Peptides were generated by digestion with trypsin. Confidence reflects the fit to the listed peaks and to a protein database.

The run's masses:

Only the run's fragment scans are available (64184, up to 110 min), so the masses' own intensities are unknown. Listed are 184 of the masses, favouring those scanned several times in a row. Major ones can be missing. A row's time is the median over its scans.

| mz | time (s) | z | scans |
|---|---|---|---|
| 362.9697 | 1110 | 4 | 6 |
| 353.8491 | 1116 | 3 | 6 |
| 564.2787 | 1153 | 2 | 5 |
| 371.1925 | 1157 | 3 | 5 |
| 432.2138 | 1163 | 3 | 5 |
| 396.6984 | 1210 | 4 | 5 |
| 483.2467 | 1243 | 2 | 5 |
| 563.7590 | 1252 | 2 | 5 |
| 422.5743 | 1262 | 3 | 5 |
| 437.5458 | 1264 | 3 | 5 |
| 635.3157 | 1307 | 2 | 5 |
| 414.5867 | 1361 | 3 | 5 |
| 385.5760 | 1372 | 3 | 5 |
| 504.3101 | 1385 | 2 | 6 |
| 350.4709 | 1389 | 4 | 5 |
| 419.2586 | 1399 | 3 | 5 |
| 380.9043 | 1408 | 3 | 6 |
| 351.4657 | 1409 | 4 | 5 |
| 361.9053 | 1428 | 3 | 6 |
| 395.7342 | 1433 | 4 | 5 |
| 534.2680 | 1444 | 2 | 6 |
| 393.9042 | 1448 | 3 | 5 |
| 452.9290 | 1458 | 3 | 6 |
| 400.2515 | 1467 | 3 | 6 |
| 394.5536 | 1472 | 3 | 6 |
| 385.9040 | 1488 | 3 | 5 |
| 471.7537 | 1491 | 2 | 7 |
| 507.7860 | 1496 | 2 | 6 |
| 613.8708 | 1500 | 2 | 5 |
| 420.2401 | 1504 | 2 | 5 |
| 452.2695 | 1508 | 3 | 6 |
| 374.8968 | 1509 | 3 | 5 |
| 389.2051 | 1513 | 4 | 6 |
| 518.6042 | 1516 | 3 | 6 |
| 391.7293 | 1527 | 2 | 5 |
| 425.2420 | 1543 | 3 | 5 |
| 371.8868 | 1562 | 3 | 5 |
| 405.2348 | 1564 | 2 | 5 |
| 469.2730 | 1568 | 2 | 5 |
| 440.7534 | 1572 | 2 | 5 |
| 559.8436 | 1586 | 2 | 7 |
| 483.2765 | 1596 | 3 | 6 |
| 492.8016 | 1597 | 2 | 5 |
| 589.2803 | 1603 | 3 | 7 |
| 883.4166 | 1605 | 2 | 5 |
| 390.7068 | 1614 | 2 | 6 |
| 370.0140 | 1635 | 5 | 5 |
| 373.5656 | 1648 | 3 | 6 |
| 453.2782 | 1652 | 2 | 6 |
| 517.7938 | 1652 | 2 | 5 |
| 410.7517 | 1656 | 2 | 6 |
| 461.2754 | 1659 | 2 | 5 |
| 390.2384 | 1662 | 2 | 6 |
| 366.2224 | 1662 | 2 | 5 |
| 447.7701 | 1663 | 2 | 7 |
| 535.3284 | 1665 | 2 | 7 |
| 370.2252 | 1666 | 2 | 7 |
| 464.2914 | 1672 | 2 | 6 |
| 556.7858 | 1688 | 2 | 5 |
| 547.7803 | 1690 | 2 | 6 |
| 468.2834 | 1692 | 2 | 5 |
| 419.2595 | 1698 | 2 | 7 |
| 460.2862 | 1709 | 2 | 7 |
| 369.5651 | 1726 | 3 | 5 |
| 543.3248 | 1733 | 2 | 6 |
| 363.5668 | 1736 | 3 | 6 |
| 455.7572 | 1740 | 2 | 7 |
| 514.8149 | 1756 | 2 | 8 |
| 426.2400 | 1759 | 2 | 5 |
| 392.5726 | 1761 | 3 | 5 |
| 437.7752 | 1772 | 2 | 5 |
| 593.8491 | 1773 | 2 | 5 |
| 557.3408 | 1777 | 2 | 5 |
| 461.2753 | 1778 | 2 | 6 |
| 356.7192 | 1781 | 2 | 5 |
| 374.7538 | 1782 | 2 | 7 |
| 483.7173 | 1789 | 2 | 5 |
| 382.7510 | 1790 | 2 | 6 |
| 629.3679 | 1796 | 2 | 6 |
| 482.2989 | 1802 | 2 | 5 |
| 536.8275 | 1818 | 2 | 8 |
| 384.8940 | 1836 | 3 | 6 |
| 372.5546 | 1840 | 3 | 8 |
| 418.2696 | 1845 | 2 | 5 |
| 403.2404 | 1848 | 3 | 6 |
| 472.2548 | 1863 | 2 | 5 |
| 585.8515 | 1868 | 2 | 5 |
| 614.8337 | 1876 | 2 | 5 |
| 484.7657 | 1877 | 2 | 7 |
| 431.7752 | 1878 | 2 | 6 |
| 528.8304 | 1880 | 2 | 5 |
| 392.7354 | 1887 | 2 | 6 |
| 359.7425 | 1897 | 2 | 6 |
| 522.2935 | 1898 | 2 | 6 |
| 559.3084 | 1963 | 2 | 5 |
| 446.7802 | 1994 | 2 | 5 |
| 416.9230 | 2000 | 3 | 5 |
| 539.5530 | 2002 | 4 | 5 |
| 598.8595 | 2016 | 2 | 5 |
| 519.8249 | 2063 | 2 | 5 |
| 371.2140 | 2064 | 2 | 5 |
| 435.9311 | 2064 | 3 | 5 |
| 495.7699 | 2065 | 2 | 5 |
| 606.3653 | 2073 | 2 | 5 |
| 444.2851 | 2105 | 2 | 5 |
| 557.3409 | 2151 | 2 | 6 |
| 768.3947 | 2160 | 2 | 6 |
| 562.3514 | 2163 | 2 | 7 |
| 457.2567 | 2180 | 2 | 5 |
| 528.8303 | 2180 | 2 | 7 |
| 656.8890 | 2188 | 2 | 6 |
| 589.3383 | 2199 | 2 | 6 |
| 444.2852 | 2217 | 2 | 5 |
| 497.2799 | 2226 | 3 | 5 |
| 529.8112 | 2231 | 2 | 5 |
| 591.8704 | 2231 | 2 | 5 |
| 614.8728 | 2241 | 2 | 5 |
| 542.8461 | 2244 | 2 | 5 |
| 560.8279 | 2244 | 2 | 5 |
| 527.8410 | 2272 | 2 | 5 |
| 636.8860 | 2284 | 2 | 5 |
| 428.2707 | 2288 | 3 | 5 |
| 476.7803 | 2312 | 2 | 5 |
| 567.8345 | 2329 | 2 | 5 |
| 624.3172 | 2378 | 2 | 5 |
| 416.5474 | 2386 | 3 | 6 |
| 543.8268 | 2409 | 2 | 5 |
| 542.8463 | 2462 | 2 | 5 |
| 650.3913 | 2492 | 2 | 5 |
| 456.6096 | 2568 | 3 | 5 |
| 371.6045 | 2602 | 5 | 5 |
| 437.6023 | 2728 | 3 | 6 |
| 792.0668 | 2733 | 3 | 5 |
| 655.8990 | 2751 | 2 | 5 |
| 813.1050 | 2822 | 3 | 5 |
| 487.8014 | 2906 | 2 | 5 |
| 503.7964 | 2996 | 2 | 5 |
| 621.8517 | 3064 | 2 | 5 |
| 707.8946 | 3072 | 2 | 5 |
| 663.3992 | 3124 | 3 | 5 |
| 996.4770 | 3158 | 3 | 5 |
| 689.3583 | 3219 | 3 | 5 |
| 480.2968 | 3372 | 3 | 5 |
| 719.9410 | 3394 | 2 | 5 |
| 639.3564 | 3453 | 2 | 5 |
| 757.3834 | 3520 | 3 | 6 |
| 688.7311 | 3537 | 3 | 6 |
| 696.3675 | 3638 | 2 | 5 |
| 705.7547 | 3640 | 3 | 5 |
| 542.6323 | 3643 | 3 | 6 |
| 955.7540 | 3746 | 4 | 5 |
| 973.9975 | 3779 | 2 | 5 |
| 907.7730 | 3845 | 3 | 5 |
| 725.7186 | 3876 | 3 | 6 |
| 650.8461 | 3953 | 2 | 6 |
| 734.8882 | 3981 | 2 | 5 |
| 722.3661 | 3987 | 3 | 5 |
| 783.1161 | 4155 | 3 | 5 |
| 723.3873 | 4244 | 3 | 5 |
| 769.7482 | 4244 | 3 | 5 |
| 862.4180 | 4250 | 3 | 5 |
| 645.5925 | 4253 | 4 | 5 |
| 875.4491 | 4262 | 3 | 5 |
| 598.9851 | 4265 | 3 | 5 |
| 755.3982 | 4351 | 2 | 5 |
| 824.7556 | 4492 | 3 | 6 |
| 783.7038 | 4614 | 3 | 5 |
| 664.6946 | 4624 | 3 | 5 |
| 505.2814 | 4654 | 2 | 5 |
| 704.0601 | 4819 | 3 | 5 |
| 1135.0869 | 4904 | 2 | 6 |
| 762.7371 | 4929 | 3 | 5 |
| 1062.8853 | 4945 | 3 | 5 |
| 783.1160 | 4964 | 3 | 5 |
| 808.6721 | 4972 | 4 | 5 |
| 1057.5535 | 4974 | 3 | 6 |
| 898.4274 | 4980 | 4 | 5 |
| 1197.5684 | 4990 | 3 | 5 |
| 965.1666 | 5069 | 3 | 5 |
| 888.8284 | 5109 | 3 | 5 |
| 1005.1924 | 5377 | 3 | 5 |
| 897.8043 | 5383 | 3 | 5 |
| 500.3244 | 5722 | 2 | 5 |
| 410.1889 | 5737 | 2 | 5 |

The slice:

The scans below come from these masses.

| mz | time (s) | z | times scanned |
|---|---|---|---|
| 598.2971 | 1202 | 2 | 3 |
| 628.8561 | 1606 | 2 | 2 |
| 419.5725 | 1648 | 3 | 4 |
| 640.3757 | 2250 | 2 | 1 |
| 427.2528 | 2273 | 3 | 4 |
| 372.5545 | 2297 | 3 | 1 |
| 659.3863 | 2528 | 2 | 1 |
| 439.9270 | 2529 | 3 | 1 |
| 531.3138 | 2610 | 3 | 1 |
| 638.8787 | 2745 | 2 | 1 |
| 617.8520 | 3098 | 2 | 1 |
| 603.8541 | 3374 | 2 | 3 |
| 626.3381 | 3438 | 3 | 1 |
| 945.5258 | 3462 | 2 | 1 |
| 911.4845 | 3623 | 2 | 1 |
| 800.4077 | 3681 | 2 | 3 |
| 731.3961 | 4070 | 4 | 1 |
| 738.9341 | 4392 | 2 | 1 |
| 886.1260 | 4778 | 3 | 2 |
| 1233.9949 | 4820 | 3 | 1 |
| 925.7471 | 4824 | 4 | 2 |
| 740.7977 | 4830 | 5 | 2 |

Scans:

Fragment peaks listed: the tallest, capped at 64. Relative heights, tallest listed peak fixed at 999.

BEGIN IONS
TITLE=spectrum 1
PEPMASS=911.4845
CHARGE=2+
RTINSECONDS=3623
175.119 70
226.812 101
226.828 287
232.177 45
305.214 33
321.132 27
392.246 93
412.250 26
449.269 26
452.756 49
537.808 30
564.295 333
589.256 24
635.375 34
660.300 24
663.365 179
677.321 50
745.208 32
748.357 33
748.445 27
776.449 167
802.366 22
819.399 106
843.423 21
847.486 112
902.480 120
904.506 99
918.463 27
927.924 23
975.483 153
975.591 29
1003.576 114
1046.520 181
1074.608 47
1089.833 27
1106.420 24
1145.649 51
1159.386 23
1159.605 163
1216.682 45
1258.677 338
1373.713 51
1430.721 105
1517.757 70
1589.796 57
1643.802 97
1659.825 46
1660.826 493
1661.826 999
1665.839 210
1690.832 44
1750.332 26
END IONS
Peak assignments: 175.119 = y_1, 677.321 = y_6, 748.357 = y_7, 819.399 = y_8, 918.463 = y_9, 975.483 = y_10, 1046.520 = y_11, 1159.605 = y_12, 1258.677 = y_13, 1373.713 = y_14, 1430.721 = y_15, 392.246 = b_1, 449.269 = b_2, 564.295 = b_3, 663.365 = b_4, 776.449 = b_5, 847.486 = b_6, 904.506 = b_7, 1003.576 = b_8, 1074.608 = b_9, 1145.649 = b_10, 1216.682 = b_11, 589.256 = y_5-NH3, 660.300 = y_6-NH3, 802.366 = y_8-NH3, 902.480 = precursor-H2O 2+, 305.214 = cleaved tag
Likeliest peptide: [TMTpro]-SGDVLAGVAAASSQER [0.99]

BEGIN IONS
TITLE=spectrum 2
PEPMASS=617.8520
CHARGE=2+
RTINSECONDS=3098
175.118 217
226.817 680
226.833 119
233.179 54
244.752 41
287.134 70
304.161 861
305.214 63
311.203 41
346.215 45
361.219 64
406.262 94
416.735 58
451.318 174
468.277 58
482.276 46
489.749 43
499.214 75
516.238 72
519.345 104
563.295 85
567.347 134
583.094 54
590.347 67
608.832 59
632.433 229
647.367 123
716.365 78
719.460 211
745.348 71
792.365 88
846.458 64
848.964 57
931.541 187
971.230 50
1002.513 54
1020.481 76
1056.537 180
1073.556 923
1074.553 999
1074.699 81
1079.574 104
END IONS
Peak assignments: 175.118 = y_1, 304.161 = y_2, 516.238 = y_4, 406.262 = b_1, 519.345 = b_2, 632.433 = b_3, 719.460 = b_4, 931.541 = b_6, 287.134 = y_2-NH3, 499.214 = y_4-NH3, 305.214 = cleaved tag
Likeliest peptide: [TMTpro]-TLLSPDER [0.99]

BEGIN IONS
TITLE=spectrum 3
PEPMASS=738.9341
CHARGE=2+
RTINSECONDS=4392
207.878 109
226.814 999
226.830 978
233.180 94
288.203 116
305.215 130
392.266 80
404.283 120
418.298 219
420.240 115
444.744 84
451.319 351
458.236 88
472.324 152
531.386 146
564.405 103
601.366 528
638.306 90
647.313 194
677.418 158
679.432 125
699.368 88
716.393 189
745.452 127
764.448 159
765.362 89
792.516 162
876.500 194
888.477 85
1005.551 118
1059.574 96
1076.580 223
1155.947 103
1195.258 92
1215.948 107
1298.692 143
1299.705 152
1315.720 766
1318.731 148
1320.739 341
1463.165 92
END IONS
Peak assignments: 288.203 = y_2, 472.324 = y_4, 601.366 = y_5, 716.393 = y_6, 1059.574 = y_9, 418.298 = b_1, 531.386 = b_2, 876.500 = b_5, 1005.551 = b_6, 1076.580 = b_7, 699.368 = y_6-NH3, 305.215 = cleaved tag
Likeliest peptide: [TMTpro]-LITQ[Deamidated]DEAILR [0.98]

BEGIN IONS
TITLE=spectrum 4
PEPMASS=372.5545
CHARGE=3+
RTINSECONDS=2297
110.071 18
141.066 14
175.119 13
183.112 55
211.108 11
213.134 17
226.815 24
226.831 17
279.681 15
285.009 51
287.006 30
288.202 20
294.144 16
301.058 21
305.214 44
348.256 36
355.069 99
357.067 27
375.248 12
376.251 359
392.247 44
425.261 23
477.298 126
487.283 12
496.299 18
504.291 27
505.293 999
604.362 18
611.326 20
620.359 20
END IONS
Peak assignments: 175.119 = y_1, 288.202 = y_2, 425.261 = y_3, 213.134 = y_3 2+, 496.299 = y_4, 611.326 = y_5, 392.247 = b_1, 620.359 = b_3, 110.071 = Imm-H, 305.214 = cleaved tag
Likeliest peptide: [TMTpro]-SIDAHIR [0.90]

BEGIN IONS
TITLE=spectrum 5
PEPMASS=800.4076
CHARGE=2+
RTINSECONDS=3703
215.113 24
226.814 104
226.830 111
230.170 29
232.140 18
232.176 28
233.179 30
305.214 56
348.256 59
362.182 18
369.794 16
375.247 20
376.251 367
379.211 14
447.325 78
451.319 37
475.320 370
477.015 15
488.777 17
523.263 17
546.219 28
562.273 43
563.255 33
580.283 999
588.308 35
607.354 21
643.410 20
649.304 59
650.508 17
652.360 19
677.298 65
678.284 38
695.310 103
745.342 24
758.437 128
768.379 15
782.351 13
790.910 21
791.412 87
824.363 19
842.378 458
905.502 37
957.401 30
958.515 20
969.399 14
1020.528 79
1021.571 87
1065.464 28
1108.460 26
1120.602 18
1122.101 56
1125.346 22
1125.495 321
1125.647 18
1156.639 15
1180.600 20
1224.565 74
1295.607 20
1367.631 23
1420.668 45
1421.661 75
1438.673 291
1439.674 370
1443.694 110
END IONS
Peak assignments: 232.140 = y_2, 379.211 = y_3, 523.263 = y_5, 580.283 = y_6, 695.310 = y_7, 842.378 = y_8, 957.401 = y_9, 1125.495 = y_11, 563.255 = y_11 2+, 1224.565 = y_12, 376.251 = b_1, 475.320 = b_2, 643.410 = b_4, 758.437 = b_5, 905.502 = b_6, 1020.528 = b_7, 215.113 = y_2-NH3, 362.182 = y_3-NH3, 562.273 = y_6-H2O, 677.298 = y_7-H2O, 678.284 = y_7-NH3, 824.363 = y_8-H2O, 1108.460 = y_11-NH3, 348.256 = a_1, 447.325 = a_2, 546.219 = internal PADFN[Deamidated], 305.214 = cleaved tag
Likeliest peptide: [TMTpro]-AVPADFN[Deamidated]GGSFGR [0.99]

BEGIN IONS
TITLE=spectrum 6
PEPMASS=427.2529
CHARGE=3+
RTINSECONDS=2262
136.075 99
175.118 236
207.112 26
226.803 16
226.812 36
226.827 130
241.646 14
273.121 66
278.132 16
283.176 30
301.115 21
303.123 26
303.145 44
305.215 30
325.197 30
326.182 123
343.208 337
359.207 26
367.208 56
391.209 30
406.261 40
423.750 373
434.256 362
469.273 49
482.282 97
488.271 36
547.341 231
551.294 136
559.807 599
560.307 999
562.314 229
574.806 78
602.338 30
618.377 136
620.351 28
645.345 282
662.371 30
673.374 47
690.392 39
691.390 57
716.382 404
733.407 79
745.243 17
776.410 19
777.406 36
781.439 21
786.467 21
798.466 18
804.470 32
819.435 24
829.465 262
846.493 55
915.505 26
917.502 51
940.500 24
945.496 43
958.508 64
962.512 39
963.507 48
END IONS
Peak assignments: 175.118 = y_1, 343.208 = y_3, 662.371 = y_5, 733.407 = y_6, 367.208 = y_6 2+, 846.493 = y_7, 423.750 = y_7 2+, 434.256 = b_1, 547.341 = b_2, 618.377 = b_3, 781.439 = b_4, 469.273 = b_5 2+, 325.197 = y_3-H2O, 326.182 = y_3-NH3, 482.282 = y_4-NH3, 241.646 = y_4-NH3 2+, 645.345 = y_5-NH3, 716.382 = y_6-NH3, 829.465 = y_7-NH3, 406.261 = a_1, 391.209 = internal AYR, 136.075 = Imm-Y, 305.215 = cleaved tag
Likeliest peptide: [TMTpro]-EIAYRPAR [0.99]

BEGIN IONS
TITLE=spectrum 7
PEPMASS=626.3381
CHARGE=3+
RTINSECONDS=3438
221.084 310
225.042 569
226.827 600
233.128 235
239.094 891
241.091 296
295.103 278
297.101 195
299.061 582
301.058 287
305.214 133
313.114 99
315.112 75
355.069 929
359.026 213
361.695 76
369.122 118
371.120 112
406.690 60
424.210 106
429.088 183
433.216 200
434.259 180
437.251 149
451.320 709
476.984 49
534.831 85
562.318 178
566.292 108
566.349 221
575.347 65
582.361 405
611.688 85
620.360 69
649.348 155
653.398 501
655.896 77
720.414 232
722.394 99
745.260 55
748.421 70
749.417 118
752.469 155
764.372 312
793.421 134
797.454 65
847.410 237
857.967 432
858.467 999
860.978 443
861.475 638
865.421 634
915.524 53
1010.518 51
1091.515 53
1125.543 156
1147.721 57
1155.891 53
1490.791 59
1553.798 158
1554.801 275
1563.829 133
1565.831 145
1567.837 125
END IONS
Peak assignments: 451.320 = y_1, 582.361 = y_2, 653.398 = y_3, 752.469 = y_4, 915.524 = y_5, 434.259 = b_1, 562.318 = b_2, 649.348 = b_3, 764.372 = b_4, 865.421 = b_5, 1125.543 = b_7, 847.410 = b_5-H2O, 305.214 = cleaved tag
Likeliest peptide: [TMTpro]-EQSDTPYVAMK[TMTpro] [0.99]

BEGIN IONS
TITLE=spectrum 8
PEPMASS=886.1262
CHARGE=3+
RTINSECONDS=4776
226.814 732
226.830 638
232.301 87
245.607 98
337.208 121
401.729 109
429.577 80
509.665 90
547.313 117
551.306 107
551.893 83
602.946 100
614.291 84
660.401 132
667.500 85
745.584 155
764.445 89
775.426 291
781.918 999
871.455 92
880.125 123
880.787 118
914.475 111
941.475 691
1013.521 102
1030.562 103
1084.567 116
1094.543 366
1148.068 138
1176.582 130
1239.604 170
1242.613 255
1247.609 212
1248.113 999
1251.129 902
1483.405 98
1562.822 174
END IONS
Peak assignments: 337.208 = y_6 2+, 401.729 = y_7 2+, 1030.562 = y_9, 551.306 = y_10 2+, 1562.822 = y_14, 781.918 = y_14 2+, 941.475 = y_17 2+, 1148.068 = y_21 2+, 547.313 = b_3, 660.401 = b_4, 775.426 = b_5, 1094.543 = b_8, 914.475 = y_8-NH3, 1084.567 = y_10-NH3, 1239.604 = b_9-H2O, 880.125 = precursor-H2O 3+
Likeliest peptide: [TMTpro]-GANLDFGDYGLQAVEEGRLTAR [0.90]

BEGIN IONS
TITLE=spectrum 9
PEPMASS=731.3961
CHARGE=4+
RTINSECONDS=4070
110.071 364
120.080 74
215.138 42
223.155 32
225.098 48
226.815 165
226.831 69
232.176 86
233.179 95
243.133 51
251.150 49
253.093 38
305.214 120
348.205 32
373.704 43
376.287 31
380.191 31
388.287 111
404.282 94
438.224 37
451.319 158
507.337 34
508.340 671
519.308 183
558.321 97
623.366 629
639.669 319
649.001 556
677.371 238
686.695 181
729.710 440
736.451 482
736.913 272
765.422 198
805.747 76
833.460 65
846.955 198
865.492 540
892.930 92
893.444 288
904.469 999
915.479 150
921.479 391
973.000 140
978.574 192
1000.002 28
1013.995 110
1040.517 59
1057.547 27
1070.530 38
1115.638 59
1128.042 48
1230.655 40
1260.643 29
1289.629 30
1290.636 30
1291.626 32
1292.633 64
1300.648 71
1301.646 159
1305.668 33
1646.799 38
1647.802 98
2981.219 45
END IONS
Peak assignments: 451.319 = y_1, 508.340 = y_2, 623.366 = y_3, 736.451 = y_4, 865.492 = y_5, 978.574 = y_6, 1115.638 = y_7, 558.321 = y_7 2+, 1230.655 = y_8, 404.282 = b_1, 519.308 = b_2, 677.371 = b_4, 893.444 = b_6, 1040.517 = b_7, 736.913 = b_8 2+, 765.422 = b_9 2+, 846.955 = b_10 2+, 904.469 = b_11 2+, 973.000 = b_12 2+, 649.001 = b_12 3+, 686.695 = b_13 3+, 729.710 = b_14 3+, 805.747 = b_16 3+, 376.287 = a_1, 215.138 = internal LE-CO, 223.155 = internal HL-CO, 225.098 = internal DH-CO, 243.133 = internal LE, 251.150 = internal HL, 253.093 = internal DH, 380.191 = internal HLE, 110.071 = Imm-H, 120.080 = Imm-F, 305.214 = cleaved tag
Likeliest peptide: [TMTpro]-VDSASEFK[TMTpro]GYDHLELN[Deamidated]GK[TMTpro] [0.99]

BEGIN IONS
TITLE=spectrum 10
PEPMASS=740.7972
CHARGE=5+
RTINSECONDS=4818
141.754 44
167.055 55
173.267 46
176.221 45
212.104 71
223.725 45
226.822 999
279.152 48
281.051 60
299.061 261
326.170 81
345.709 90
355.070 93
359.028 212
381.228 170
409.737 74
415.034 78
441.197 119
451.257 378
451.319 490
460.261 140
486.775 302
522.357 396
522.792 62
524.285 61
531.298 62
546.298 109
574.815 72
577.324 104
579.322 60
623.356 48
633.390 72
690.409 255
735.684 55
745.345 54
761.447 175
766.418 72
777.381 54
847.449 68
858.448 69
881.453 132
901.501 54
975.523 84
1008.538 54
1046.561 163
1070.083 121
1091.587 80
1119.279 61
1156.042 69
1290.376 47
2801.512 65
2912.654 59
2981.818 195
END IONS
Peak assignments: 451.319 = y_1, 522.357 = y_2, 766.418 = y_4, 881.453 = y_5, 1091.587 = y_7, 546.298 = y_7 2+, 577.324 = b_4, 690.409 = b_5, 761.447 = b_6, 633.390 = y_3-H2O, 901.501 = b_8-H2O, 2801.512 = b_29-H2O, 326.170 = internal PLD, 441.197 = internal PLDD
Likeliest peptide: [TMTpro]-AGSGLAGTAASSSAGIPAEVAAHTVVAPLDDEAK[TMTpro] [0.60]

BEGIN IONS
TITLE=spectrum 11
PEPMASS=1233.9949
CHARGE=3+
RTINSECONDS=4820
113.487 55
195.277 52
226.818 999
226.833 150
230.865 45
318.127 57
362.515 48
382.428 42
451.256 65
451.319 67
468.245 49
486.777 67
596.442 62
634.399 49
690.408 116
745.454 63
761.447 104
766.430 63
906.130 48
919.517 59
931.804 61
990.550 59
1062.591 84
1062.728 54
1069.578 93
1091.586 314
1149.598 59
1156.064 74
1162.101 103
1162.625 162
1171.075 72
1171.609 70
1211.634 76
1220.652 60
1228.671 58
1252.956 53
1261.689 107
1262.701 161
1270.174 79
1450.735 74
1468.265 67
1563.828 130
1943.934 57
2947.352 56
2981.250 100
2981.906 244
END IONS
Peak assignments: 451.319 = y_1, 766.430 = y_4, 1091.586 = y_7, 1162.625 = y_8, 1261.689 = y_9, 690.408 = b_5, 761.447 = b_6, 919.517 = b_8, 990.550 = b_9, 1450.735 = b_15, 1563.828 = b_16, 468.245 = internal PAEVA, 1262.701 = y_9 isotope
Likeliest peptide: [TMTpro]-AGSGLAGTAASSSAGIPAEVAAHTVVAPLDDEAK[TMTpro] [0.90]

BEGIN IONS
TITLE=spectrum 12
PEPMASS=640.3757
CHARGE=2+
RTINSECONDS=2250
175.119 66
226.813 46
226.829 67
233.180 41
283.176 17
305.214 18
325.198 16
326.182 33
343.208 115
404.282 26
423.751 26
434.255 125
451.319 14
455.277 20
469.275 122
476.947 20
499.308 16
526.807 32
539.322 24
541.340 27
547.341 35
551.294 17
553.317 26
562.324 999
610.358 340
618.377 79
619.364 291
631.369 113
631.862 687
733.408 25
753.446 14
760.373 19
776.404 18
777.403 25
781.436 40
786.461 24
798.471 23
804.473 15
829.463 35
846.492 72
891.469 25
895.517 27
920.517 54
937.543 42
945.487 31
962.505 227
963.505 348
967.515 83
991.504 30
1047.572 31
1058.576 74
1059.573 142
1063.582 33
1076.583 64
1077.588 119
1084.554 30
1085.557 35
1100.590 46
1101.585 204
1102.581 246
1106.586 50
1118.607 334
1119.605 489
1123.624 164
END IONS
Same neutral mass as scan 6, at another charge and at about the same time. The peaks in common include scan 6's b_3, b_4, b_5 2+, y_1, y_3, y_6, y_7 and y_7 2+.
Peak assignments: 175.119 = y_1, 343.208 = y_3, 499.308 = y_4, 733.408 = y_6, 846.492 = y_7, 423.751 = y_7 2+, 434.255 = b_1, 547.341 = b_2, 618.377 = b_3, 781.436 = b_4, 937.543 = b_5, 469.275 = b_5 2+, 553.317 = b_7 2+, 325.198 = y_3-H2O, 326.182 = y_3-NH3, 829.463 = y_7-NH3, 920.517 = b_5-NH3, 753.446 = a_4, 631.369 = precursor-H2O 2+, 631.862 = precursor-NH3 2+, 305.214 = cleaved tag
Likeliest peptide: [TMTpro]-EIAYRPAR [0.99]

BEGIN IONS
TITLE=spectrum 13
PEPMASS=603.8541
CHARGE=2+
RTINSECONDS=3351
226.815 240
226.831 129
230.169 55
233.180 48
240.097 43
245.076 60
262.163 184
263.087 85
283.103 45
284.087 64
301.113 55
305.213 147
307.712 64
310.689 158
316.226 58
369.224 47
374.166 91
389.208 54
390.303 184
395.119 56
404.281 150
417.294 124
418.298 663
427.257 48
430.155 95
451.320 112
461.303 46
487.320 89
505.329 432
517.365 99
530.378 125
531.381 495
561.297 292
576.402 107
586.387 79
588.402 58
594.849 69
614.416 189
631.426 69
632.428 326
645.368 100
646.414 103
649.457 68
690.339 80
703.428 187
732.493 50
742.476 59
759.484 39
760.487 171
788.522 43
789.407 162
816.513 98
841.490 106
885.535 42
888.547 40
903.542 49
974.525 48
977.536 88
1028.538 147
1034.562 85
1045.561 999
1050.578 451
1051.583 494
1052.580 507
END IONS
Peak assignments: 561.297 = y_5, 690.339 = y_6, 789.407 = y_7, 418.298 = b_1, 517.365 = b_2, 703.428 = b_4, 816.513 = b_5, 903.542 = b_6, 374.166 = y_3-NH3, 885.535 = b_6-H2O, 390.303 = a_1, 788.522 = a_5, 594.849 = precursor-H2O 2+, 305.213 = cleaved tag
Likeliest peptide: [TMTpro]-IVEGLSER [0.99]

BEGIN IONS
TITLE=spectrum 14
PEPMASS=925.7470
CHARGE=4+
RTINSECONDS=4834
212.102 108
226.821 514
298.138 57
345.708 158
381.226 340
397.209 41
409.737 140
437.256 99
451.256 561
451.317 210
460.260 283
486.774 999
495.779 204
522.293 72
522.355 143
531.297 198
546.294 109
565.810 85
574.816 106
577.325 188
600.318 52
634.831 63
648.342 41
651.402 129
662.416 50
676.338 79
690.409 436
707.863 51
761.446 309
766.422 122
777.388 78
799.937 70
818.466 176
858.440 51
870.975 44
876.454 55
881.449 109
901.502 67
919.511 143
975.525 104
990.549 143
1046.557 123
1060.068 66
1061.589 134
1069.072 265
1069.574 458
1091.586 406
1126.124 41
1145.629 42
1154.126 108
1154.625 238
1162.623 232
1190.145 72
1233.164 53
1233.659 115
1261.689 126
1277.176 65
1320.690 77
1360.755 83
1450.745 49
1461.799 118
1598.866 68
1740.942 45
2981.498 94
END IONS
Same neutral mass as scan 11, in a different charge state and at about the same time. Shared peaks include that scan's b_8, b_9, b_15, y_1, y_4, y_7, y_8 and y_9.
Peak assignments: 451.317 = y_1, 522.355 = y_2, 651.402 = y_3, 766.422 = y_4, 881.449 = y_5, 1091.586 = y_7, 546.294 = y_7 2+, 1162.623 = y_8, 1261.689 = y_9, 1360.755 = y_10, 1461.799 = y_11, 1598.866 = y_12, 799.937 = y_12 2+, 1740.942 = y_14, 870.975 = y_14 2+, 1069.072 = y_18 2+, 1154.126 = y_20 2+, 1233.164 = y_22 2+, 577.325 = b_4, 690.409 = b_5, 761.446 = b_6, 818.466 = b_7, 919.511 = b_8, 990.549 = b_9, 1061.589 = b_10, 1450.745 = b_15, 1060.068 = y_18-H2O 2+, 901.502 = b_8-H2O, 662.416 = a_5, 298.138 = internal PAE, 397.209 = internal PAEV, 1069.574 = y_18 2+ isotope, 1154.625 = y_20 2+ isotope, 1233.659 = y_22 2+ isotope
Likeliest peptide: [TMTpro]-AGSGLAGTAASSSAGIPAEVAAHTVVAPLDDEAK[TMTpro] [0.99]

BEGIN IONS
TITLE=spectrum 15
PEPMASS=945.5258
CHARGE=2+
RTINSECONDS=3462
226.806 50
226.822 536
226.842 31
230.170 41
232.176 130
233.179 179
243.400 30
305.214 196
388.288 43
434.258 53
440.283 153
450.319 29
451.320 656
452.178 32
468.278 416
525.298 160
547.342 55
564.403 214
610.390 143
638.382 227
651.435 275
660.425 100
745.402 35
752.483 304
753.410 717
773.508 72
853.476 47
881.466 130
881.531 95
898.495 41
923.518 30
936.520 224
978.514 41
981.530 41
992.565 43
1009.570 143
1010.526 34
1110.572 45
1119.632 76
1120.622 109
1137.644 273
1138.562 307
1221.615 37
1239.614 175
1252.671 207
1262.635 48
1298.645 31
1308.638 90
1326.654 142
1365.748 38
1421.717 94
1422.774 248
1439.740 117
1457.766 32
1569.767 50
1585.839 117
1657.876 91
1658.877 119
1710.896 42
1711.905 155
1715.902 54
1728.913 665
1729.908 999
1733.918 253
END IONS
Peak assignments: 451.320 = y_1, 564.403 = y_2, 651.435 = y_3, 752.483 = y_4, 881.531 = y_5, 1137.644 = y_7, 1252.671 = y_8, 1365.748 = y_9, 1422.774 = y_10, 468.278 = b_1, 525.298 = b_2, 638.382 = b_3, 753.410 = b_4, 881.466 = b_5, 1138.562 = b_7, 1239.614 = b_8, 1326.654 = b_9, 1439.740 = b_10, 992.565 = y_6-NH3, 1119.632 = y_7-H2O, 1120.622 = y_7-NH3, 1221.615 = b_8-H2O, 1308.638 = b_9-H2O, 1421.717 = b_10-H2O, 440.283 = a_1, 610.390 = a_3, 853.476 = a_5, 1110.572 = a_7, 1298.645 = a_9, 936.520 = precursor-H2O 2+, 305.214 = cleaved tag
Likeliest peptide: [TMTpro]-YGIDQQETSLK[TMTpro] [0.99]

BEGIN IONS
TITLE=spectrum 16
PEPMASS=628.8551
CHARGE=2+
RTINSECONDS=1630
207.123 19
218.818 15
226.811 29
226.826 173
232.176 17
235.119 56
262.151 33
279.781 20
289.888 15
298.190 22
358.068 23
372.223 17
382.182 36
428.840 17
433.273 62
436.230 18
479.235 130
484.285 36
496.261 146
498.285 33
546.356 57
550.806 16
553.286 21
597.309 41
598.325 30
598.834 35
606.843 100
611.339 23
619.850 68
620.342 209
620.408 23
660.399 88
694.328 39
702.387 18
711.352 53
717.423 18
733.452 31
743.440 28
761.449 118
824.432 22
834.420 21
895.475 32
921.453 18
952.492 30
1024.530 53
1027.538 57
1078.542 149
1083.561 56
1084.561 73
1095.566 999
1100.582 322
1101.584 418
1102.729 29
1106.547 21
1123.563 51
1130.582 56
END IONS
Peak assignments: 262.151 = y_2, 496.261 = y_4, 597.309 = y_5, 711.352 = y_6, 824.432 = y_7, 895.475 = y_8, 433.273 = b_2, 546.356 = b_3, 660.399 = b_4, 761.449 = b_5, 498.285 = b_7 2+, 382.182 = y_3-NH3, 479.235 = y_4-NH3, 694.328 = y_6-NH3, 743.440 = b_5-H2O, 733.452 = a_5, 619.850 = precursor-H2O 2+, 620.342 = precursor-NH3 2+
Likeliest peptide: [TMTpro]-GAINTPHSR [0.99]

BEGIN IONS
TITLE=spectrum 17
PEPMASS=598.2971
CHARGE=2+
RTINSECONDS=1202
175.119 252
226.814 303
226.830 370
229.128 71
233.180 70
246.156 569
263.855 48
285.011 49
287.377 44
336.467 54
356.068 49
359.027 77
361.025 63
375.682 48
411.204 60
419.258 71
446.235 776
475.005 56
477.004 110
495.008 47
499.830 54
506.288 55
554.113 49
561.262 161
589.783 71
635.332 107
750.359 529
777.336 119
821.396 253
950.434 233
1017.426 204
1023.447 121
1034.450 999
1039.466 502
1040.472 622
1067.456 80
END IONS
Peak assignments: 175.119 = y_1, 246.156 = y_2, 446.235 = y_4, 561.262 = y_5, 777.336 = y_7, 419.258 = b_1, 506.288 = b_2, 635.332 = b_3, 750.359 = b_4, 821.396 = b_5, 950.434 = b_6, 229.128 = y_2-NH3, 589.783 = precursor-NH3 2+
Likeliest peptide: [TMTpro]-NSEDAEAR [0.99]

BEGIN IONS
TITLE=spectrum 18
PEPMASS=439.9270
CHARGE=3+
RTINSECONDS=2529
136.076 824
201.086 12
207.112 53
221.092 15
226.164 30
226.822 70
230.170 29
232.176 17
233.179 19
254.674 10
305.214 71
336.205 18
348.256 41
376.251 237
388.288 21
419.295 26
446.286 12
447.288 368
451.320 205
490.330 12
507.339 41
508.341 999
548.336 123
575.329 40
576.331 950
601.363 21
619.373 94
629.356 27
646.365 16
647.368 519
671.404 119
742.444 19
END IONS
Peak assignments: 451.320 = y_1, 226.164 = y_1 2+, 508.341 = y_2, 254.674 = y_2 2+, 671.404 = y_3, 336.205 = y_3 2+, 742.444 = y_4, 376.251 = b_1, 447.288 = b_2, 576.331 = b_3, 647.368 = b_4, 490.330 = y_2-H2O, 629.356 = b_4-H2O, 348.256 = a_1, 419.295 = a_2, 548.336 = a_3, 619.373 = a_4, 201.086 = internal AE, 221.092 = internal YG, 136.076 = Imm-Y, 305.214 = cleaved tag
Likeliest peptide: [TMTpro]-AAEAYGK[TMTpro] [0.99]

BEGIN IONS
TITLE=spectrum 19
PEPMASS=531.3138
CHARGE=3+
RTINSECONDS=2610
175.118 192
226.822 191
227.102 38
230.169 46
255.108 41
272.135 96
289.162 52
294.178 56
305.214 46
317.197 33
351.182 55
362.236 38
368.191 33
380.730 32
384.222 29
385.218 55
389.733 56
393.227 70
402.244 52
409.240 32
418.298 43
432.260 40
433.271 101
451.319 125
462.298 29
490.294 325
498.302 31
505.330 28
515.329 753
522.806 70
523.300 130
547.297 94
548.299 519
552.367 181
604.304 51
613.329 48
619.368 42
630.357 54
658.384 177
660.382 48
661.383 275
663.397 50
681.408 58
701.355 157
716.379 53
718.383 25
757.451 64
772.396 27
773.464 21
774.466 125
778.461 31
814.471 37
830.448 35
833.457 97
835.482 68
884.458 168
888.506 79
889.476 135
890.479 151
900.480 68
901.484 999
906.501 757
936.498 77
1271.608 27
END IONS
Peak assignments: 451.319 = y_1, 552.367 = y_2, 681.408 = y_3, 778.461 = y_4, 389.733 = y_4 2+, 835.482 = y_5, 362.236 = b_1, 490.294 = b_2, 658.384 = b_4, 757.451 = b_5, 814.471 = b_6, 663.397 = y_3-H2O, 380.730 = y_4-H2O 2+, 409.240 = y_5-H2O 2+, 462.298 = a_2, 305.214 = cleaved tag
Likeliest peptide: [TMTpro]-GQPAVGPETK[TMTpro] [0.99]

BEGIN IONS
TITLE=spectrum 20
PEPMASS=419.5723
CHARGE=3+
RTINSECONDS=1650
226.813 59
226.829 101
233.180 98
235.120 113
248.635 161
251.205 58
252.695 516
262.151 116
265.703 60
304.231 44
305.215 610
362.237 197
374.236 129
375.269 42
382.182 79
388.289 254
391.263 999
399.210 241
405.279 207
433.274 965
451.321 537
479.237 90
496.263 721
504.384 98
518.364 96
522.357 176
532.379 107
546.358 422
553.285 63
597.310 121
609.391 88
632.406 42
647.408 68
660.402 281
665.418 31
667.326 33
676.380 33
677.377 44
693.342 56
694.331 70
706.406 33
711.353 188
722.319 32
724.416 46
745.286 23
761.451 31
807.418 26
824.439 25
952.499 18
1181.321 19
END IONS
Same neutral mass as scan 16, at another charge and at about the same time. Shared peaks include that scan's b_3, b_4, b_5, y_2, y_4, y_5, y_6 and y_7.
Peak assignments: 262.151 = y_2, 399.210 = y_3, 496.263 = y_4, 248.635 = y_4 2+, 597.310 = y_5, 711.353 = y_6, 824.439 = y_7, 362.237 = b_1, 433.274 = b_2, 546.358 = b_3, 660.402 = b_4, 761.451 = b_5, 382.182 = y_3-NH3, 479.237 = y_4-NH3, 693.342 = y_6-H2O, 694.331 = y_6-NH3, 807.418 = y_7-NH3, 405.279 = a_2, 518.364 = a_3, 632.406 = a_4, 235.120 = internal PH, 305.215 = cleaved tag
Likeliest peptide: [TMTpro]-GAINTPHSR [0.99]

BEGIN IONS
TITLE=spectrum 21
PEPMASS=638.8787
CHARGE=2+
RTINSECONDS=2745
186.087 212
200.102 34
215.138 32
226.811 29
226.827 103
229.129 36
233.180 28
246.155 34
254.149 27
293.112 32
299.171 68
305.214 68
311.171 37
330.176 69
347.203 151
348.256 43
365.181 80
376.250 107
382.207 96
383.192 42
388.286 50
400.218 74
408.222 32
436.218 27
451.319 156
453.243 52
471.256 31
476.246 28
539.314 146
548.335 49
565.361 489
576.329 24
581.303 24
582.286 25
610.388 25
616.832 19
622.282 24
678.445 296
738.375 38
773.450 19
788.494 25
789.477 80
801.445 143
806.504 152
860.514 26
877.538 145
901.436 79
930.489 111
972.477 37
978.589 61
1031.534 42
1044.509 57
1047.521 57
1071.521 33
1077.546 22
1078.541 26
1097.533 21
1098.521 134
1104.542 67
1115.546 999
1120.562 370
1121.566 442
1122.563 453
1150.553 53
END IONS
Peak assignments: 451.319 = y_1, 565.361 = y_2, 678.445 = y_3, 806.504 = y_4, 877.538 = y_5, 978.589 = y_6, 186.087 = b_2, 299.171 = b_3, 400.218 = b_4, 471.256 = b_5, 548.335 = y_2-NH3, 788.494 = y_4-H2O, 789.477 = y_4-NH3, 860.514 = y_5-NH3, 382.207 = b_4-H2O, 383.192 = b_4-NH3, 453.243 = b_5-H2O, 581.303 = b_6-H2O, 582.286 = b_6-NH3, 305.214 = cleaved tag
Likeliest peptide: ANLTAQINK[TMTpro] [0.99]

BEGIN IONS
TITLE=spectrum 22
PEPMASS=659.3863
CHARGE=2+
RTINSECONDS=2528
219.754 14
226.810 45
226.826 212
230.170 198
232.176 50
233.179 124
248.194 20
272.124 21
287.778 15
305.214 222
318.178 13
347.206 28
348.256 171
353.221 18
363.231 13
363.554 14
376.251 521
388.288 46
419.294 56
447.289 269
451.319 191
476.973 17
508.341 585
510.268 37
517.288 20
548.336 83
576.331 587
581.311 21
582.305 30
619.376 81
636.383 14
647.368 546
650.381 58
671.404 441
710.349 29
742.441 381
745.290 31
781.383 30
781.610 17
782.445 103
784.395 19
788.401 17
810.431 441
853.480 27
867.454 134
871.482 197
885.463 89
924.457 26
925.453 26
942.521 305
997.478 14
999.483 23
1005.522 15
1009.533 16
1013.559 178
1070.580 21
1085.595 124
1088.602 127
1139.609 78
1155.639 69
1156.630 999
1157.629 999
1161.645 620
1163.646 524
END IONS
The same neutral mass as scan 18, at another charge and at about the same time. The peaks in common include that scan's b_1, b_2, b_3, b_4, y_1, y_2, y_3 and y_4.
Peak assignments: 451.319 = y_1, 508.341 = y_2, 671.404 = y_3, 742.441 = y_4, 871.482 = y_5, 942.521 = y_6, 376.251 = b_1, 447.289 = b_2, 576.331 = b_3, 647.368 = b_4, 810.431 = b_5, 867.454 = b_6, 853.480 = y_5-H2O, 348.256 = a_1, 419.294 = a_2, 548.336 = a_3, 619.376 = a_4, 650.381 = precursor-H2O 2+, 272.124 = internal AEA, 305.214 = cleaved tag
Likeliest peptide: [TMTpro]-AAEAYGK[TMTpro] [0.99]

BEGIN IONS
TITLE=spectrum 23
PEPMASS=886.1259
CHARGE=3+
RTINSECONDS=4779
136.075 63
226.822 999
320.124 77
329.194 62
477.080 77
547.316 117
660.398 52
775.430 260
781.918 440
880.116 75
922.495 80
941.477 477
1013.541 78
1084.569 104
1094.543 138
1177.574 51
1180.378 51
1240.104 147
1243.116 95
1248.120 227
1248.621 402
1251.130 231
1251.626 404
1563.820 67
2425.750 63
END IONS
The same precursor as scan 8 and at about the same time. The peaks in common include that scan's b_3, b_4, b_5, b_8, y_14 2+ and y_17 2+.
Peak assignments: 781.918 = y_14 2+, 941.477 = y_17 2+, 547.316 = b_3, 660.398 = b_4, 775.430 = b_5, 922.495 = b_6, 1094.543 = b_8, 329.194 = y_3-H2O, 1013.541 = y_9-NH3, 1084.569 = y_10-NH3, 880.116 = precursor-H2O 3+, 320.124 = internal DFG, 136.075 = Imm-Y
Likeliest peptide: [TMTpro]-GANLDFGDYGLQAVEEGRLTAR [0.60]

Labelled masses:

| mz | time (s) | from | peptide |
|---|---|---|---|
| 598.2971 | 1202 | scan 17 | [TMTpro]-NSEDAEAR |
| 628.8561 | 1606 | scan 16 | [TMTpro]-GAINTPHSR |
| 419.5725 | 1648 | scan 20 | [TMTpro]-GAINTPHSR |
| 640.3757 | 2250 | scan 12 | [TMTpro]-EIAYRPAR |
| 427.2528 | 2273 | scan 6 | [TMTpro]-EIAYRPAR |
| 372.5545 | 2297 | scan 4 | [TMTpro]-SIDAHIR |
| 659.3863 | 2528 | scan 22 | [TMTpro]-AAEAYGK[TMTpro] |
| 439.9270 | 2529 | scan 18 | [TMTpro]-AAEAYGK[TMTpro] |
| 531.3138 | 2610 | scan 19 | [TMTpro]-GQPAVGPETK[TMTpro] |
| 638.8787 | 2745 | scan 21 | ANLTAQINK[TMTpro] |
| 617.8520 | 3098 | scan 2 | [TMTpro]-TLLSPDER |
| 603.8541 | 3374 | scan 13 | [TMTpro]-IVEGLSER |
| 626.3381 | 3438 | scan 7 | [TMTpro]-EQSDTPYVAMK[TMTpro] |
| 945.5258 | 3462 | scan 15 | [TMTpro]-YGIDQQETSLK[TMTpro] |
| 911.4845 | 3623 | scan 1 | [TMTpro]-SGDVLAGVAAASSQER |
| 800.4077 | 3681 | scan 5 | [TMTpro]-AVPADFN[Deamidated]GGSFGR |
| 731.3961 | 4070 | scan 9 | [TMTpro]-VDSASEFK[TMTpro]GYDHLELN[Deamidated]GK[TMTpro] |
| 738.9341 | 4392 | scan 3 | [TMTpro]-LITQ[Deamidated]DEAILR |
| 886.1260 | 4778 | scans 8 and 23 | [TMTpro]-GANLDFGDYGLQAVEEGRLTAR |
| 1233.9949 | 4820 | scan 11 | [TMTpro]-AGSGLAGTAASSSAGIPAEVAAHTVVAPLDDEAK[TMTpro] |
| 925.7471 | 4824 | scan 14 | [TMTpro]-AGSGLAGTAASSSAGIPAEVAAHTVVAPLDDEAK[TMTpro] |
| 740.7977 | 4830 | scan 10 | [TMTpro]-AGSGLAGTAASSSAGIPAEVAAHTVVAPLDDEAK[TMTpro] (uncertain) |